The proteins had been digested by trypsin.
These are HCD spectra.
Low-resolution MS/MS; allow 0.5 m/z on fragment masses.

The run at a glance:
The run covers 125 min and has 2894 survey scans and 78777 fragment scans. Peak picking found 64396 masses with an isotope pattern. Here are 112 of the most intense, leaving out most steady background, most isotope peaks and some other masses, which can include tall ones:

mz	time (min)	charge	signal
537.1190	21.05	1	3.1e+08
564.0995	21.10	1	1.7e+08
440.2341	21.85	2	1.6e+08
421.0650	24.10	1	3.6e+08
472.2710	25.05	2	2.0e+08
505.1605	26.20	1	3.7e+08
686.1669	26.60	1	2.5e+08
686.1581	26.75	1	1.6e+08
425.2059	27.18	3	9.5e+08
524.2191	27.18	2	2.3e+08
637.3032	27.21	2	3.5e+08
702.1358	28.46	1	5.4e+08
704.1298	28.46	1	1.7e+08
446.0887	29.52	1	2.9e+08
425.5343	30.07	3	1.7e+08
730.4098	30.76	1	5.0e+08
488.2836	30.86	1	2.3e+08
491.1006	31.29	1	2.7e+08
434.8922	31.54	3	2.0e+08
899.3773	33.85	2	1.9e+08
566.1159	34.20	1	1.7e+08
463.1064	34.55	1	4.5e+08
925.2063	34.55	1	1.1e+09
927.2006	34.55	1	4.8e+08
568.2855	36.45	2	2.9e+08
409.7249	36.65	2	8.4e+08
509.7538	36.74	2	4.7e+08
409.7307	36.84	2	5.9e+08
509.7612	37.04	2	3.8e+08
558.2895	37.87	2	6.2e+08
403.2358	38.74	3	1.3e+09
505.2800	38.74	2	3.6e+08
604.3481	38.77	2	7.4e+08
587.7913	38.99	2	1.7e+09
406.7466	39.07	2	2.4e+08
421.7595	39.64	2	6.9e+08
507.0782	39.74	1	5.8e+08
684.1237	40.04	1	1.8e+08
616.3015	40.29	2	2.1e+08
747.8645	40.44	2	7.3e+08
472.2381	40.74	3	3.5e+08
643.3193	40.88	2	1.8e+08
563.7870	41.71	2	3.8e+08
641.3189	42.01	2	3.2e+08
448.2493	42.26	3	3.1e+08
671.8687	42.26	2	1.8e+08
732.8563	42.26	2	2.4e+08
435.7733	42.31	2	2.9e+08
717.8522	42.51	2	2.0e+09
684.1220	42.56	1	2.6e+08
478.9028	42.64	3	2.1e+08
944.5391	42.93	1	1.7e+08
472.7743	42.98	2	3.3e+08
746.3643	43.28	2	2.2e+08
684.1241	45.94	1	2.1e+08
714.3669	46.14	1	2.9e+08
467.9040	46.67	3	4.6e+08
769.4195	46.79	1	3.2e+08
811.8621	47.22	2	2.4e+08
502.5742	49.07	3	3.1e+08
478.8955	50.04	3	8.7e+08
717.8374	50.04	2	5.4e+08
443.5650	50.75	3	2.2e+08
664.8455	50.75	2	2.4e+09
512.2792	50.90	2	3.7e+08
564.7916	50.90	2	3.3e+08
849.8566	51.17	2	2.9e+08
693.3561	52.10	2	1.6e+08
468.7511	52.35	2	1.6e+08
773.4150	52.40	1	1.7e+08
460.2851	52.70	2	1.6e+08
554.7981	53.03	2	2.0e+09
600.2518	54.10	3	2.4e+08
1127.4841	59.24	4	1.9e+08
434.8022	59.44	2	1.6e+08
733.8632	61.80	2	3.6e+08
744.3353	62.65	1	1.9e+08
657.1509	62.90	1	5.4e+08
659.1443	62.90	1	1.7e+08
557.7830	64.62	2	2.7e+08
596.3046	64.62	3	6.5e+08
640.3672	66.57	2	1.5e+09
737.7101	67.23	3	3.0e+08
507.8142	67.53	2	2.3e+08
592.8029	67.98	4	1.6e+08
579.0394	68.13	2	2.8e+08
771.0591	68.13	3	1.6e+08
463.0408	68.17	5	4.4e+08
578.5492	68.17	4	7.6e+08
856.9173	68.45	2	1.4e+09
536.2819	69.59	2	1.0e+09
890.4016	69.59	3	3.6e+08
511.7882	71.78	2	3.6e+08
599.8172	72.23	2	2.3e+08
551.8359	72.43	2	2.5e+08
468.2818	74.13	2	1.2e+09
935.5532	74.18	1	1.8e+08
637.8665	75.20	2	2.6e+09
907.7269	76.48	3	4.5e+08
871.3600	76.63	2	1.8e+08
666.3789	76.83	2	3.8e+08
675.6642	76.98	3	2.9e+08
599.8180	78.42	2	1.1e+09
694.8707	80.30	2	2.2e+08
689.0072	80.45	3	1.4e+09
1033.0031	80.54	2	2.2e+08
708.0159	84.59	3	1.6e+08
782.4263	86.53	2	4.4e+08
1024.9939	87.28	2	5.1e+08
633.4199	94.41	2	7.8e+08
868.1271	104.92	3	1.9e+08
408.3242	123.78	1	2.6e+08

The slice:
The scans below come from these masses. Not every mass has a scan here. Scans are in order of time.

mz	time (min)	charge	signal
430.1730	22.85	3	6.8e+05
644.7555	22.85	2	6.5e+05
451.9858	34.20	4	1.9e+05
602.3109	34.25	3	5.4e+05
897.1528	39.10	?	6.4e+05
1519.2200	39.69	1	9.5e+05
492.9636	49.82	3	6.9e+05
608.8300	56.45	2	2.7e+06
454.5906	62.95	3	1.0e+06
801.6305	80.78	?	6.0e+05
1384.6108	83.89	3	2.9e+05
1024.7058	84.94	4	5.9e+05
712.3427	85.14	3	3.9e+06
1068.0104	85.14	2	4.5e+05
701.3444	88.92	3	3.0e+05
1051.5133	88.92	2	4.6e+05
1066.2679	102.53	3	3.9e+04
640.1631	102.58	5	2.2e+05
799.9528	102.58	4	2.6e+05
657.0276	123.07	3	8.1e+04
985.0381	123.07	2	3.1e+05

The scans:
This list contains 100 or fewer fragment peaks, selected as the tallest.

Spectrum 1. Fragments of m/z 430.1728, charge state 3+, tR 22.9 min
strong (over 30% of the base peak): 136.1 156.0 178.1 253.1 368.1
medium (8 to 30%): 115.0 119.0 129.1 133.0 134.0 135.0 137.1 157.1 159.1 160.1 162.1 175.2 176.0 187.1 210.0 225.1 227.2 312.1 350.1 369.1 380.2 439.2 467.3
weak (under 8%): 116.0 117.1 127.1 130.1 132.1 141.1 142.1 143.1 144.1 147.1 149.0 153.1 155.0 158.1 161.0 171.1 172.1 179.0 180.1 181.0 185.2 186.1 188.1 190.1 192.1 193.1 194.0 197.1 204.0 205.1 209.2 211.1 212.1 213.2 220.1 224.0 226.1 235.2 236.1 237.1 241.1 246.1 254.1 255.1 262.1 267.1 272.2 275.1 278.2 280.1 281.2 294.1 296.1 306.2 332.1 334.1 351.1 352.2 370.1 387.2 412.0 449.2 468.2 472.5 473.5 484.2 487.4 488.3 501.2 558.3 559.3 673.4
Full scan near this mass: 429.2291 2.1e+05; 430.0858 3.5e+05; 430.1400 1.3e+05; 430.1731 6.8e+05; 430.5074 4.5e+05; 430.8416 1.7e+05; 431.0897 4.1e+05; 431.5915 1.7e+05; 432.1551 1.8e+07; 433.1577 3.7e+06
Possible peptides:
1) DHDVYTGNC(+57.02)AH 99%
Peaks accounted for: imm Y (136.1), y1 (156.0), a2 (225.1), y2 (227.2), b2 (253.1), b3-H2O (350.1), b3 (368.1), b3 M+1 (369.1), y3 (387.2), a4 (439.2), b4 (467.3), b4 M+1 (468.2), y4 (501.2), y5 (558.3)

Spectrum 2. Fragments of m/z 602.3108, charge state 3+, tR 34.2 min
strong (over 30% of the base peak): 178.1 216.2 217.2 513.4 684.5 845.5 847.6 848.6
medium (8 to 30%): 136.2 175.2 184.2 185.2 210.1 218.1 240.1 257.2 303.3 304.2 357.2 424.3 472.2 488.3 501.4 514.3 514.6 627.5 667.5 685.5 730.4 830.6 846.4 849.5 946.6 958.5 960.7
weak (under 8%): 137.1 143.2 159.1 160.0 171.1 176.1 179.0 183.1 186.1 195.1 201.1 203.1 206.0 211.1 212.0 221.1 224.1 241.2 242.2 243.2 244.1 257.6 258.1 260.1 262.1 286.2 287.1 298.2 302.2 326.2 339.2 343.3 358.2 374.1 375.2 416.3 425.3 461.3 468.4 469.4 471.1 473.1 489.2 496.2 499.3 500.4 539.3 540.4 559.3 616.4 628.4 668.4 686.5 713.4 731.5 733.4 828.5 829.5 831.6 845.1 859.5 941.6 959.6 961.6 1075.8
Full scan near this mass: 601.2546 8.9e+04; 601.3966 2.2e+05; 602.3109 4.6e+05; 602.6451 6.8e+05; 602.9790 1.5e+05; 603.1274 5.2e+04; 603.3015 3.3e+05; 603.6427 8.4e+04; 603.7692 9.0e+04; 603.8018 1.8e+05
Possible peptides:
1) KEVDSGNDIYGNPIKR 99%
Peaks accounted for: imm Y (136.2), y1 (175.2), b2-H2O (240.1), y4++ (257.2), y2 (303.3), b3-H2O (339.2), b3 (357.2), y3 (416.3), y7++ (424.3), b4 (472.2), b4 M+1 (473.1), y4 (513.4), y4 M+1 (514.3), b5 (559.3), b6 (616.4), y5 (627.5), y5 M+1 (628.4), y12++ or y6-NH3 (667.5), y6 (684.5), y6 M+1 (685.5), b7-NH3 (713.4), b7 (730.4), b8 (845.5), b8 M+1 (846.4), y7 (847.6), y7 M+1 (848.6), b9 (958.5), y8 (960.7), y8 M+1 (961.6)

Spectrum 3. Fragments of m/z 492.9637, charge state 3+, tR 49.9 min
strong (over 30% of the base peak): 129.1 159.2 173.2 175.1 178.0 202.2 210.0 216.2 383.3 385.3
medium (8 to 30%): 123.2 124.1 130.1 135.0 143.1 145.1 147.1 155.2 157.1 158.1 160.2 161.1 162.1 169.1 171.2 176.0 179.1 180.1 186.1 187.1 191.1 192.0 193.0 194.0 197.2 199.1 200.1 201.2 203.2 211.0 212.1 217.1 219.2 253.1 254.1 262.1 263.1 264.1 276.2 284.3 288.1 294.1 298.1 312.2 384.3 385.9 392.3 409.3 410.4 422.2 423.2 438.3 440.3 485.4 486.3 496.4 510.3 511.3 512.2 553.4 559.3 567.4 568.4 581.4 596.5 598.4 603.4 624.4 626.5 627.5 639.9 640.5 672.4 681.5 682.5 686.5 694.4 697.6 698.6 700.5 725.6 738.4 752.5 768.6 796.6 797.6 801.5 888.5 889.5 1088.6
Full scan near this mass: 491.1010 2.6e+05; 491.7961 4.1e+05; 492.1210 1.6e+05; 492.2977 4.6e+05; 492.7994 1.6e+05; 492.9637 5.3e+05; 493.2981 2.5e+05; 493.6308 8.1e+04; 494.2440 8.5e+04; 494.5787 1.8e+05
Possible peptides:
1) (+43.01)-LELLGRARPVGPR 40%
Peaks accounted for: a1 (129.1), b1 or y1-H2O (157.1), y1 (175.1), b4 (512.2), y11++ (596.5), b11++ (603.4), y6 (681.5), y7 (752.5), b7 (796.6)

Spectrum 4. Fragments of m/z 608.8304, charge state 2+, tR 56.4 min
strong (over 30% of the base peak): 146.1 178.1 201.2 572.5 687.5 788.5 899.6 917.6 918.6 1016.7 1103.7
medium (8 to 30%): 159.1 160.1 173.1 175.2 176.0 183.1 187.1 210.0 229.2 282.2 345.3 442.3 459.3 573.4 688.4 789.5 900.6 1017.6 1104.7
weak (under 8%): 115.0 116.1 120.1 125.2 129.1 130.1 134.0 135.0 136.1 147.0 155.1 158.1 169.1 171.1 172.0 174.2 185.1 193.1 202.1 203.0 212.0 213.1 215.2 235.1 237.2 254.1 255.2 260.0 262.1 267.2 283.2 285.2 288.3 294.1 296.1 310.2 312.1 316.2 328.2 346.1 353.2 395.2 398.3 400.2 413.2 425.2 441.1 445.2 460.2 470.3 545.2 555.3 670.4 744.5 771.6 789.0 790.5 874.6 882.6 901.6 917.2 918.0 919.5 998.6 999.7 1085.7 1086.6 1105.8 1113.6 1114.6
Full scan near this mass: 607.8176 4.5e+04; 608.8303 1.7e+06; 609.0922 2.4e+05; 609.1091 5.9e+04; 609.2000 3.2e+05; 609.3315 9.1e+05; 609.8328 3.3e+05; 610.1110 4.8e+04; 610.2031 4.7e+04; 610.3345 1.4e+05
Possible peptides:
1) LSVETDINGLR 99%
Peaks accounted for: a2 (173.1), y1 (175.2), b2-H2O (183.1), b2 (201.2), b3-H2O (282.2), y2 (288.3), y3 (345.3), y4-NH3 (442.3), y4 (459.3), y4 M+1 (460.2), y5 (572.5), y5 M+1 (573.4), y6-NH3 (670.4), y6 (687.5), y6 M+1 (688.4), y7 (788.5), y8 (917.6), y9-H2O (998.6), y9 (1016.7), y9 M+1 (1017.6), y10-H2O (1085.7), y10 (1103.7), y10 M+1 (1104.7)

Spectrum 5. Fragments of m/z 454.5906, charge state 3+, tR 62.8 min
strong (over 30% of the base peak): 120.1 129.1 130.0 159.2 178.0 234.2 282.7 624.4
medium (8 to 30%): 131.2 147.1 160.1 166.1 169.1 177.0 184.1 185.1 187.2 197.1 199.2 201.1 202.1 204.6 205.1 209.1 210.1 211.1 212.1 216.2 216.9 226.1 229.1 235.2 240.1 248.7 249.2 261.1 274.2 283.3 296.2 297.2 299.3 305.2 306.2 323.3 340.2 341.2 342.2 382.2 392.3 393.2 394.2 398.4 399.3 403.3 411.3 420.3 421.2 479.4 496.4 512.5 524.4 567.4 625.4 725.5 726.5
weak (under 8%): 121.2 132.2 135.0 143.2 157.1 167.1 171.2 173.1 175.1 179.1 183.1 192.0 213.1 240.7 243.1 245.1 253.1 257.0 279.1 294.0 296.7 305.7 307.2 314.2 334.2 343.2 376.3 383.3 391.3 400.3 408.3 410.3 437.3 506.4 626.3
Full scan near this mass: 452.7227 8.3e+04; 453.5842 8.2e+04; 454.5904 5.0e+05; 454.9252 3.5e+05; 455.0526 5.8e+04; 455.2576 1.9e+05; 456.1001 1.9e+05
Possible peptides:
1) PNKALITGFWSK 99%
Peaks accounted for: imm F (120.1), y1-H2O (129.1), y1 (147.1), imm W (159.2), a2 (184.1), b2 (212.1), y2-H2O (216.2), y2 (234.2), b3 (340.2), b8++ (398.4), b4 (411.3), y3 (420.3), y3 M+1 (421.2), b5-H2O (506.4), b5 (524.4), y4 (567.4), y5 (624.4), y5 M+1 (625.4)

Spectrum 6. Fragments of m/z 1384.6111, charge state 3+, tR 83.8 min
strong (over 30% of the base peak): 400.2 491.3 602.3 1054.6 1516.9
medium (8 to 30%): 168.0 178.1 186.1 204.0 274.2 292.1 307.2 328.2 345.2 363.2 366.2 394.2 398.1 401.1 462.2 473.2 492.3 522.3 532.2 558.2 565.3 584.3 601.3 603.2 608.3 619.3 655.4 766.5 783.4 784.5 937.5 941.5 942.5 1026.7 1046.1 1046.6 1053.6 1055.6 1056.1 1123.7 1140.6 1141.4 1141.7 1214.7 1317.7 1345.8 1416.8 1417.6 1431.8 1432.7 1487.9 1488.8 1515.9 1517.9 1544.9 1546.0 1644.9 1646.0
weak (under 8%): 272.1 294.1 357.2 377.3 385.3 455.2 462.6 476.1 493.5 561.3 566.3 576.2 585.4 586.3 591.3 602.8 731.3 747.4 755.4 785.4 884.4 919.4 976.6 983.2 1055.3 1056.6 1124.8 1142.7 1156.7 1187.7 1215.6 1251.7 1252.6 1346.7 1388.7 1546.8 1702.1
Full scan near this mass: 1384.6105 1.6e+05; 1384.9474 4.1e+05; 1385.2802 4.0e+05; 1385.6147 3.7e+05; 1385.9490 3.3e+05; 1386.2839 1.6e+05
Possible peptides:
1) (+57.02)-RADPSAQTGIC(+57.02)MAVEGDNC(+57.02)VFDGVIYQSGETFQPSC(+57.02)K 70%
Peaks accounted for: y2 (307.2), b6++ (328.2), y3-NH3 (377.3), y3 (394.2), b3 (400.2), b3 M+1 (401.1), y4 (491.3), y4 M+1 (492.3), b5 (584.3), b5 M+1 (585.4), y5-H2O (601.3), y5-NH3 (602.3), y5 (619.3), b6 (655.4), y6 (766.5), b7 (783.4), b7 M+1 (784.5), b8 (884.4), b9 (941.5), b19++ (1046.1), y9 (1053.6), b10 (1054.6), y10 (1140.6), y10 M+1 (1141.4), b11 (1214.7), b11 M+1 (1215.6), y11-NH3 (1251.7), y11-NH3 M+1 (1252.6), a12 (1317.7), b12 (1345.8), b12 M+1 (1346.7), a13 (1388.7), b13 (1416.8), b13 M+1 (1417.6), y12 (1431.8), y12 M+1 (1432.7), b14 (1515.9), b14 M+1 (1516.9), y13 (1544.9), y13 M+1 (1546.0), b15 (1644.9)

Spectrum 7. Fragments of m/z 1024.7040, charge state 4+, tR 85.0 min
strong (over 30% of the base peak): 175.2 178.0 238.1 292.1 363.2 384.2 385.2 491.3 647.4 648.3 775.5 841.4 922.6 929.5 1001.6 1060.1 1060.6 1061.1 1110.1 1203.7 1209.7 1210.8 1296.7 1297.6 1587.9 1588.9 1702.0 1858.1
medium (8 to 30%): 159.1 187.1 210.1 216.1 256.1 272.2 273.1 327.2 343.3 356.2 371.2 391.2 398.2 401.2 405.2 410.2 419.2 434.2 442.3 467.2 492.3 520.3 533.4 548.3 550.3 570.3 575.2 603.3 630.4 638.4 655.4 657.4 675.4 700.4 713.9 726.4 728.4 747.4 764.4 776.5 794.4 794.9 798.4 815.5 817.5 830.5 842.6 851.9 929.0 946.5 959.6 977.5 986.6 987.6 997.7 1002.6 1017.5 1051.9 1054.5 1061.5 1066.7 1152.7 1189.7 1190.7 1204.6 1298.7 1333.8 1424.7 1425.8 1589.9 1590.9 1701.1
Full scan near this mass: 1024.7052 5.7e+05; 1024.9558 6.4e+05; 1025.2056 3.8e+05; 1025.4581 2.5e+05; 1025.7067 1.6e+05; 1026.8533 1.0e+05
Possible peptides: unassigned

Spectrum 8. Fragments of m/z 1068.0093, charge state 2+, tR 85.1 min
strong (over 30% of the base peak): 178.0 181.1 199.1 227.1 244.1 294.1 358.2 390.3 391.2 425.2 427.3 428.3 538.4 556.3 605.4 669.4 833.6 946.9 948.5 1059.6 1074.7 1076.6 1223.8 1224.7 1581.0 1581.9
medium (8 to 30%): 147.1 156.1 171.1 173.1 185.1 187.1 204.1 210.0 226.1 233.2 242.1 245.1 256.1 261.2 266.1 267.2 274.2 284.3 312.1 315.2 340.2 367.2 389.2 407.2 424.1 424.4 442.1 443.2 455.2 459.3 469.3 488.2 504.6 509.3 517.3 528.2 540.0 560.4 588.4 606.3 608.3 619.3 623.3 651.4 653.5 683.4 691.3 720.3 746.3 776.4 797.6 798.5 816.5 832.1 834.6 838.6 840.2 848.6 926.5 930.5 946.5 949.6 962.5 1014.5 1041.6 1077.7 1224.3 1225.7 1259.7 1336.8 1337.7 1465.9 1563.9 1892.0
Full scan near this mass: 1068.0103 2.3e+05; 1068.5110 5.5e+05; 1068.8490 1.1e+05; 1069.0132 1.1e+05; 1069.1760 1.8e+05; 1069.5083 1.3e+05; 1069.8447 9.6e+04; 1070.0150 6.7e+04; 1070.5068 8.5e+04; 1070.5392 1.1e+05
Possible peptides:
1) DQPTIDEIFQDLDTNKDK 99%
Peaks accounted for: y1 (147.1), b2-H2O (226.1), b2-NH3 (227.1), b2 (244.1), y3 (390.3), b4-H2O (424.4), b4-NH3 (425.2), b4 (442.1), y4 (504.6), b5-NH3 (538.4), y5-NH3 (588.4), y5 (605.4), y5 M+1 (606.3), b6-NH3 (653.5), y6 (720.3), y7-NH3 (816.5), y7 (833.6), y7 M+1 (834.6), y8-H2O (930.5), y16++ (946.9), y8 (948.5), y8 M+1 (949.6), b9-H2O (1041.6), y9 (1076.6), y9 M+1 (1077.7), y10 (1223.8), y11 (1336.8), y11 M+1 (1337.7), y12 (1465.9), y13-NH3 (1563.9), y13 (1581.0), y13 M+1 (1581.9), y16 (1892.0)

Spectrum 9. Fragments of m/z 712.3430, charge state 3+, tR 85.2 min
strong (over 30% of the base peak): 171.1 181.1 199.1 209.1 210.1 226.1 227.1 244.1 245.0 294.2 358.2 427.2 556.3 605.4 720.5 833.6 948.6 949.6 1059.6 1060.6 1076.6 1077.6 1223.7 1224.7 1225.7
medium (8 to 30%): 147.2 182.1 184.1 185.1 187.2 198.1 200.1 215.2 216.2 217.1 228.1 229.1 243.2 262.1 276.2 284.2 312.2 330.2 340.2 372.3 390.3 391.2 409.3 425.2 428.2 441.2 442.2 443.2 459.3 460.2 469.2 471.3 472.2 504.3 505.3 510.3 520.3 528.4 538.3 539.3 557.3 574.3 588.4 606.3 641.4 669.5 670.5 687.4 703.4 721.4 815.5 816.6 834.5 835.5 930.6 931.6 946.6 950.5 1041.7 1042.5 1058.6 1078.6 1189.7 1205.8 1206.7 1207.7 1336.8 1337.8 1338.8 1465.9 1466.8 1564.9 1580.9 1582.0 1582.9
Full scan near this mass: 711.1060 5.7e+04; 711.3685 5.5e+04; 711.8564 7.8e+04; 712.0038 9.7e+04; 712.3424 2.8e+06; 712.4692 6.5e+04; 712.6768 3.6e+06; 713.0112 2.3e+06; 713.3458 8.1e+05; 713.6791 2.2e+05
Same neutral mass as scan 8, in a different charge state and at about the same time. Recurring here: scan 8's y7, y8, y9, y10, y11, y12, y13 and y16++.
Possible peptides:
1) DQPTIDEIFQDLDTNKDK 99%
Peaks accounted for: y1 (147.2), a2 (216.2), b2 (244.1), y2 (262.1), y3 (390.3), b4 (442.2), y4 (504.3), b5-NH3 (538.3), y5-NH3 (588.4), y5 (605.4), y5 M+1 (606.3), y6-NH3 (703.4), y6 (720.5), y6 M+1 (721.4), y7-H2O (815.5), b14++ or y7-NH3 (816.6), y7 (833.6), y7 M+1 (834.5), y8-H2O (930.6), y8-NH3 (931.6), y16++ (946.6), y8 (948.6), y8 M+1 (949.6), y9-H2O (1058.6), b9 (1059.6), b9 M+1 (1060.6), y9 (1076.6), y10-NH3 (1206.7), y10-NH3 M+1 (1207.7), y10 (1223.7), y10 M+1 (1224.7), y11 (1336.8), y11 M+1 (1337.8), y12 (1465.9), y12 M+1 (1466.8), y13 (1580.9), y13 M+1 (1582.0)

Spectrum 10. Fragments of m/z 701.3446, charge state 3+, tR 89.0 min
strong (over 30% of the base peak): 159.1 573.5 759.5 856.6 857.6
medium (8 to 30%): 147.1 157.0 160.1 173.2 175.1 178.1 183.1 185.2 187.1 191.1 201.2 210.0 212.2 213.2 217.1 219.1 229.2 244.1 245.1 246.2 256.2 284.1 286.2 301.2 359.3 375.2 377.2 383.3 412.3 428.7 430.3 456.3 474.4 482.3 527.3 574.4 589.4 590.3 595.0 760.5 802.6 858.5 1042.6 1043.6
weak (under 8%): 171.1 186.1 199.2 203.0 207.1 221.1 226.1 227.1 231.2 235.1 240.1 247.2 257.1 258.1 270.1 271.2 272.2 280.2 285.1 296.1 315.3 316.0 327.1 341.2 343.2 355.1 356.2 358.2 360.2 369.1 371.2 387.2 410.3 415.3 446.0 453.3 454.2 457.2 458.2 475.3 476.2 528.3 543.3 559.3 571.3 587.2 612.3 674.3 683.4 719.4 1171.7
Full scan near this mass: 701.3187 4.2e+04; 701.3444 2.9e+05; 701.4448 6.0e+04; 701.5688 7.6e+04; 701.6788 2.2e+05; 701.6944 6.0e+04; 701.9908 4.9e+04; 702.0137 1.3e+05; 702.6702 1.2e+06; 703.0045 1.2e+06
Possible peptides:
1) IVGGEDSSDAEWPWVVSIR 99%
Peaks accounted for: imm W (159.1), y1 (175.1), a2 (185.2), b2 (213.2), b3 (270.1), y2-NH3 (271.2), y3 (375.2), b5 (456.3), y4 (474.4), y4 M+1 (475.3), b6 (571.3), y5 (573.5), y5 M+1 (574.4), y6 (759.5), y6 M+1 (760.5), y7 (856.6), y7 M+1 (857.6), y8 (1042.6), y8 M+1 (1043.6), y9 (1171.7)

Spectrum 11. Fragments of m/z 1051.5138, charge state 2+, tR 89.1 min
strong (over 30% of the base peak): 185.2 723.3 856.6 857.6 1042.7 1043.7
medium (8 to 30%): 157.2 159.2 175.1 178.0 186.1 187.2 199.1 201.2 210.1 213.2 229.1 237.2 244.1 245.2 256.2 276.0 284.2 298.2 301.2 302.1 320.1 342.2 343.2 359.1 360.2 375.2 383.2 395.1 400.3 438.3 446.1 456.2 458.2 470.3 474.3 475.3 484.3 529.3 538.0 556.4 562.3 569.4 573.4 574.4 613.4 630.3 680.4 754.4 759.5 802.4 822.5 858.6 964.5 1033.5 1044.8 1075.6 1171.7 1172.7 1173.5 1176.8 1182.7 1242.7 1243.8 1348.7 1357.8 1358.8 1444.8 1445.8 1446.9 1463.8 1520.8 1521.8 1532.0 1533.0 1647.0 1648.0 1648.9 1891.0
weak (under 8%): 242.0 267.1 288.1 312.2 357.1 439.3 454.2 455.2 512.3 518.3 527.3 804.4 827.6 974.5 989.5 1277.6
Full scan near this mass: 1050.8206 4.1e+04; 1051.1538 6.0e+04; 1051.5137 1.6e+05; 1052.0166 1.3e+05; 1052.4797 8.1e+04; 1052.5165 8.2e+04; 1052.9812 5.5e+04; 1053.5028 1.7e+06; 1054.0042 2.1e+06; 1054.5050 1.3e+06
Same neutral mass as scan 10, in a different charge state and at about the same time. The peaks in common include that scan's b5, y1, y3, y4, y5, y6, y7 and y9.
Possible peptides:
1) IVGGEDSSDAEWPWVVSIR 99%
Peaks accounted for: y1-H2O (157.2), imm W (159.2), y1 (175.1), a2 (185.2), b2 (213.2), a3 (242.0), y2 (288.1), y3 (375.2), b5-H2O (438.3), b5 (456.2), y4 (474.3), y5-NH3 (556.4), y5 (573.4), a7 (630.3), y12++ (723.3), y6 (759.5), y7 (856.6), y7 M+1 (857.6), y9 (1171.7), y9 M+1 (1172.7), y10 (1242.7), y11 (1357.8), y11 M+1 (1358.8), y12 (1444.8), y12 M+1 (1445.8), y13 (1532.0), y14 (1647.0), y14 M+1 (1648.0)

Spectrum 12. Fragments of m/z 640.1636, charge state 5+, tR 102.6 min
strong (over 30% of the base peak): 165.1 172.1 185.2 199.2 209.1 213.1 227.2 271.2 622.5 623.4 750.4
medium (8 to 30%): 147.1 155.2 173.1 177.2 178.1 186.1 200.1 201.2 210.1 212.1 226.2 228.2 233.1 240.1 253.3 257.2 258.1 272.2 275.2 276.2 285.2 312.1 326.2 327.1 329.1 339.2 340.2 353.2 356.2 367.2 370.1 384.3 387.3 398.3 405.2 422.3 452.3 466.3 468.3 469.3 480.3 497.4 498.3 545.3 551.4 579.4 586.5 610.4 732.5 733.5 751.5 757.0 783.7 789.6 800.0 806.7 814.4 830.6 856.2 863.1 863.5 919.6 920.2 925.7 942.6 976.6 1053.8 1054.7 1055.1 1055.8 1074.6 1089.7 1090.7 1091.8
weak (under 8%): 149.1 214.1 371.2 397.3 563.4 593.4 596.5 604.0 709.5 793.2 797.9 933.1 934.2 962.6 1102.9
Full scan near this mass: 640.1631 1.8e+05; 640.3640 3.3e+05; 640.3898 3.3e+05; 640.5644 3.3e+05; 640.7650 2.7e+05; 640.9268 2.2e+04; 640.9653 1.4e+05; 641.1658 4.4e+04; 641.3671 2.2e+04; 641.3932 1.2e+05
Possible peptides:
1) LLGNVLVIVLARHFGKEFTPELQAEFQK 99%
Peaks accounted for: y1 (147.1), a2 (199.2), b2 (227.2), y2-H2O (257.2), y2 (275.2), b4 (398.3), y3 (422.3), b5-NH3 (480.3), b5 (497.4), y4 (551.4), b6-NH3 (593.4), b6 (610.4), y5 (622.5), b7 (709.5), y6 (750.4), y6 M+1 (751.5), b15-H2O++ (793.2), y13++ (797.9), y7 (863.5), y24+++ (934.2), b19++ (1054.7), y9 (1089.7), y9 M+1 (1090.7)

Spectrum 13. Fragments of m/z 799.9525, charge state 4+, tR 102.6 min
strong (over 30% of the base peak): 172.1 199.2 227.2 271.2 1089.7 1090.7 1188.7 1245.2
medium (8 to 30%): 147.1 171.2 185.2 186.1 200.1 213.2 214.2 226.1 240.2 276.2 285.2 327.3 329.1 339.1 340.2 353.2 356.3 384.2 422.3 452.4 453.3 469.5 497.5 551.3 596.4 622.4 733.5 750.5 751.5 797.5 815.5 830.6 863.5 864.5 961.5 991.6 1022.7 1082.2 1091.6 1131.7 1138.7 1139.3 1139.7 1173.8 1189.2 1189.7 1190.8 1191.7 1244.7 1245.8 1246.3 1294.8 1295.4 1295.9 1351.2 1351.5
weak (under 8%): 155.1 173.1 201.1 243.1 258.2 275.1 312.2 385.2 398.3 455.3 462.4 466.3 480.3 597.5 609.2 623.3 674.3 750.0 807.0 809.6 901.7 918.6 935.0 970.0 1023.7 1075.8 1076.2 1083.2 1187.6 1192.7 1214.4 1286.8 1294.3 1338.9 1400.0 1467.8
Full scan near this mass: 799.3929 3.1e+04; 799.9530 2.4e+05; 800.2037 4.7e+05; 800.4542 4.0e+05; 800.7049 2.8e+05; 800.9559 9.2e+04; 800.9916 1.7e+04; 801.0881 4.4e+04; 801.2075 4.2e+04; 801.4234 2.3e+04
Same neutral mass as scan 12, in a different charge state and at about the same time. Shared peaks include that scan's y1, y2, y3, y4, y5, y6, y7 and y9.
Possible peptides:
1) LLGNVLVIVLARHFGKEFTPELQAEFQK 99%
Peaks accounted for: y1 (147.1), a2 (199.2), b2 (227.2), y2-NH3 (258.2), y2 (275.1), y4++ (276.2), b4 (398.3), y3 (422.3), b5-NH3 (480.3), b5 (497.5), y4 (551.3), y5 (622.4), y5 M+1 (623.3), y6-NH3 (733.5), y6 (750.5), y7 (863.5), y18++ (1082.2), y9 (1089.7), y9 M+1 (1090.7), y19++ (1138.7), y21++ (1244.7), y22++ (1294.3), y23++ (1351.2)

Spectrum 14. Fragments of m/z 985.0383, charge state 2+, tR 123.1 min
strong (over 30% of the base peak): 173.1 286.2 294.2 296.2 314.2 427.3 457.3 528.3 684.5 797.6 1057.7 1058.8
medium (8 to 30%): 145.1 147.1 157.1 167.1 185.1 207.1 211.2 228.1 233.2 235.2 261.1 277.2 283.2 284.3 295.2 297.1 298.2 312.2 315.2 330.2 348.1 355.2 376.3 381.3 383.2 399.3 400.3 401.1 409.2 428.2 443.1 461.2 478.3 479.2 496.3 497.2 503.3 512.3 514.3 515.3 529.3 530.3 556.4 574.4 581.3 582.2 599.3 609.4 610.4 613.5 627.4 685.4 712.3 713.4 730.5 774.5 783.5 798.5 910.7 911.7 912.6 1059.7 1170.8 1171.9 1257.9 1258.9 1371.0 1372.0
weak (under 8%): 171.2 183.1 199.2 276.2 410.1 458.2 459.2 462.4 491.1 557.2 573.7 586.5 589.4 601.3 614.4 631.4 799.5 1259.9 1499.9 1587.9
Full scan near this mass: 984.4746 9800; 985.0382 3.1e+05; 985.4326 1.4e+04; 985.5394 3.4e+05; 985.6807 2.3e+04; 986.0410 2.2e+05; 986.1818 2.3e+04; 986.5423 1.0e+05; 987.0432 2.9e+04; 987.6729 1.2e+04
Possible peptides:
1) (+43.01)-ELPSEISIFLLGVAYFK 90%
Peaks accounted for: a1 (145.1), y1 (147.1), b1 (173.1), y2-H2O (276.2), b2 (286.2), y2 (294.2), b3 (383.2), y3 (457.3), y3 M+1 (458.2), y4 (528.3), y4 M+1 (529.3), b5-H2O (581.3), b5-H2O M+1 (582.2), b5 (599.3), y5-H2O (609.4), y5 (627.4), y6 (684.5), b6 (712.3), y7 (797.6), y7 M+1 (798.5), b7 (799.5), y8 (910.7), y8 M+1 (911.7), y9 (1057.7), y9 M+1 (1058.8), y10 (1170.8), y10 M+1 (1171.9), y11 (1257.9), y11 M+1 (1258.9), y12 (1371.0), y13 (1499.9)

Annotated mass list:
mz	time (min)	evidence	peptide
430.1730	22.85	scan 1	DHDVYTGNC(+57.02)AH
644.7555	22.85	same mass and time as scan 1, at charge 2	DHDVYTGNC(+57.02)AH
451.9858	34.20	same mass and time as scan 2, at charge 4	KEVDSGNDIYGNPIKR
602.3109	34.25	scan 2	KEVDSGNDIYGNPIKR
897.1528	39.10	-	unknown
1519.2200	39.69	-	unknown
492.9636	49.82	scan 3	(+43.01)-LELLGRARPVGPR (only a guess)
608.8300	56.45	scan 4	LSVETDINGLR
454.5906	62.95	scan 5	PNKALITGFWSK
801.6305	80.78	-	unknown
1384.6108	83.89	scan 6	(+57.02)-RADPSAQTGIC(+57.02)MAVEGDNC(+57.02)VFDGVIYQSGETFQPSC(+57.02)K (uncertain)
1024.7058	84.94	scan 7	unknown
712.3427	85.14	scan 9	DQPTIDEIFQDLDTNKDK
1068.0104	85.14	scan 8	DQPTIDEIFQDLDTNKDK
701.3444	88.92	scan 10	IVGGEDSSDAEWPWVVSIR
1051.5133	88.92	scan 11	IVGGEDSSDAEWPWVVSIR
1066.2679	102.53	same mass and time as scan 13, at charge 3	LLGNVLVIVLARHFGKEFTPELQAEFQK
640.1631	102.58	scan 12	LLGNVLVIVLARHFGKEFTPELQAEFQK
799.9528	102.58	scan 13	LLGNVLVIVLARHFGKEFTPELQAEFQK
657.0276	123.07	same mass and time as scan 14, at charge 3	(+43.01)-ELPSEISIFLLGVAYFK
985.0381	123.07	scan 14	(+43.01)-ELPSEISIFLLGVAYFK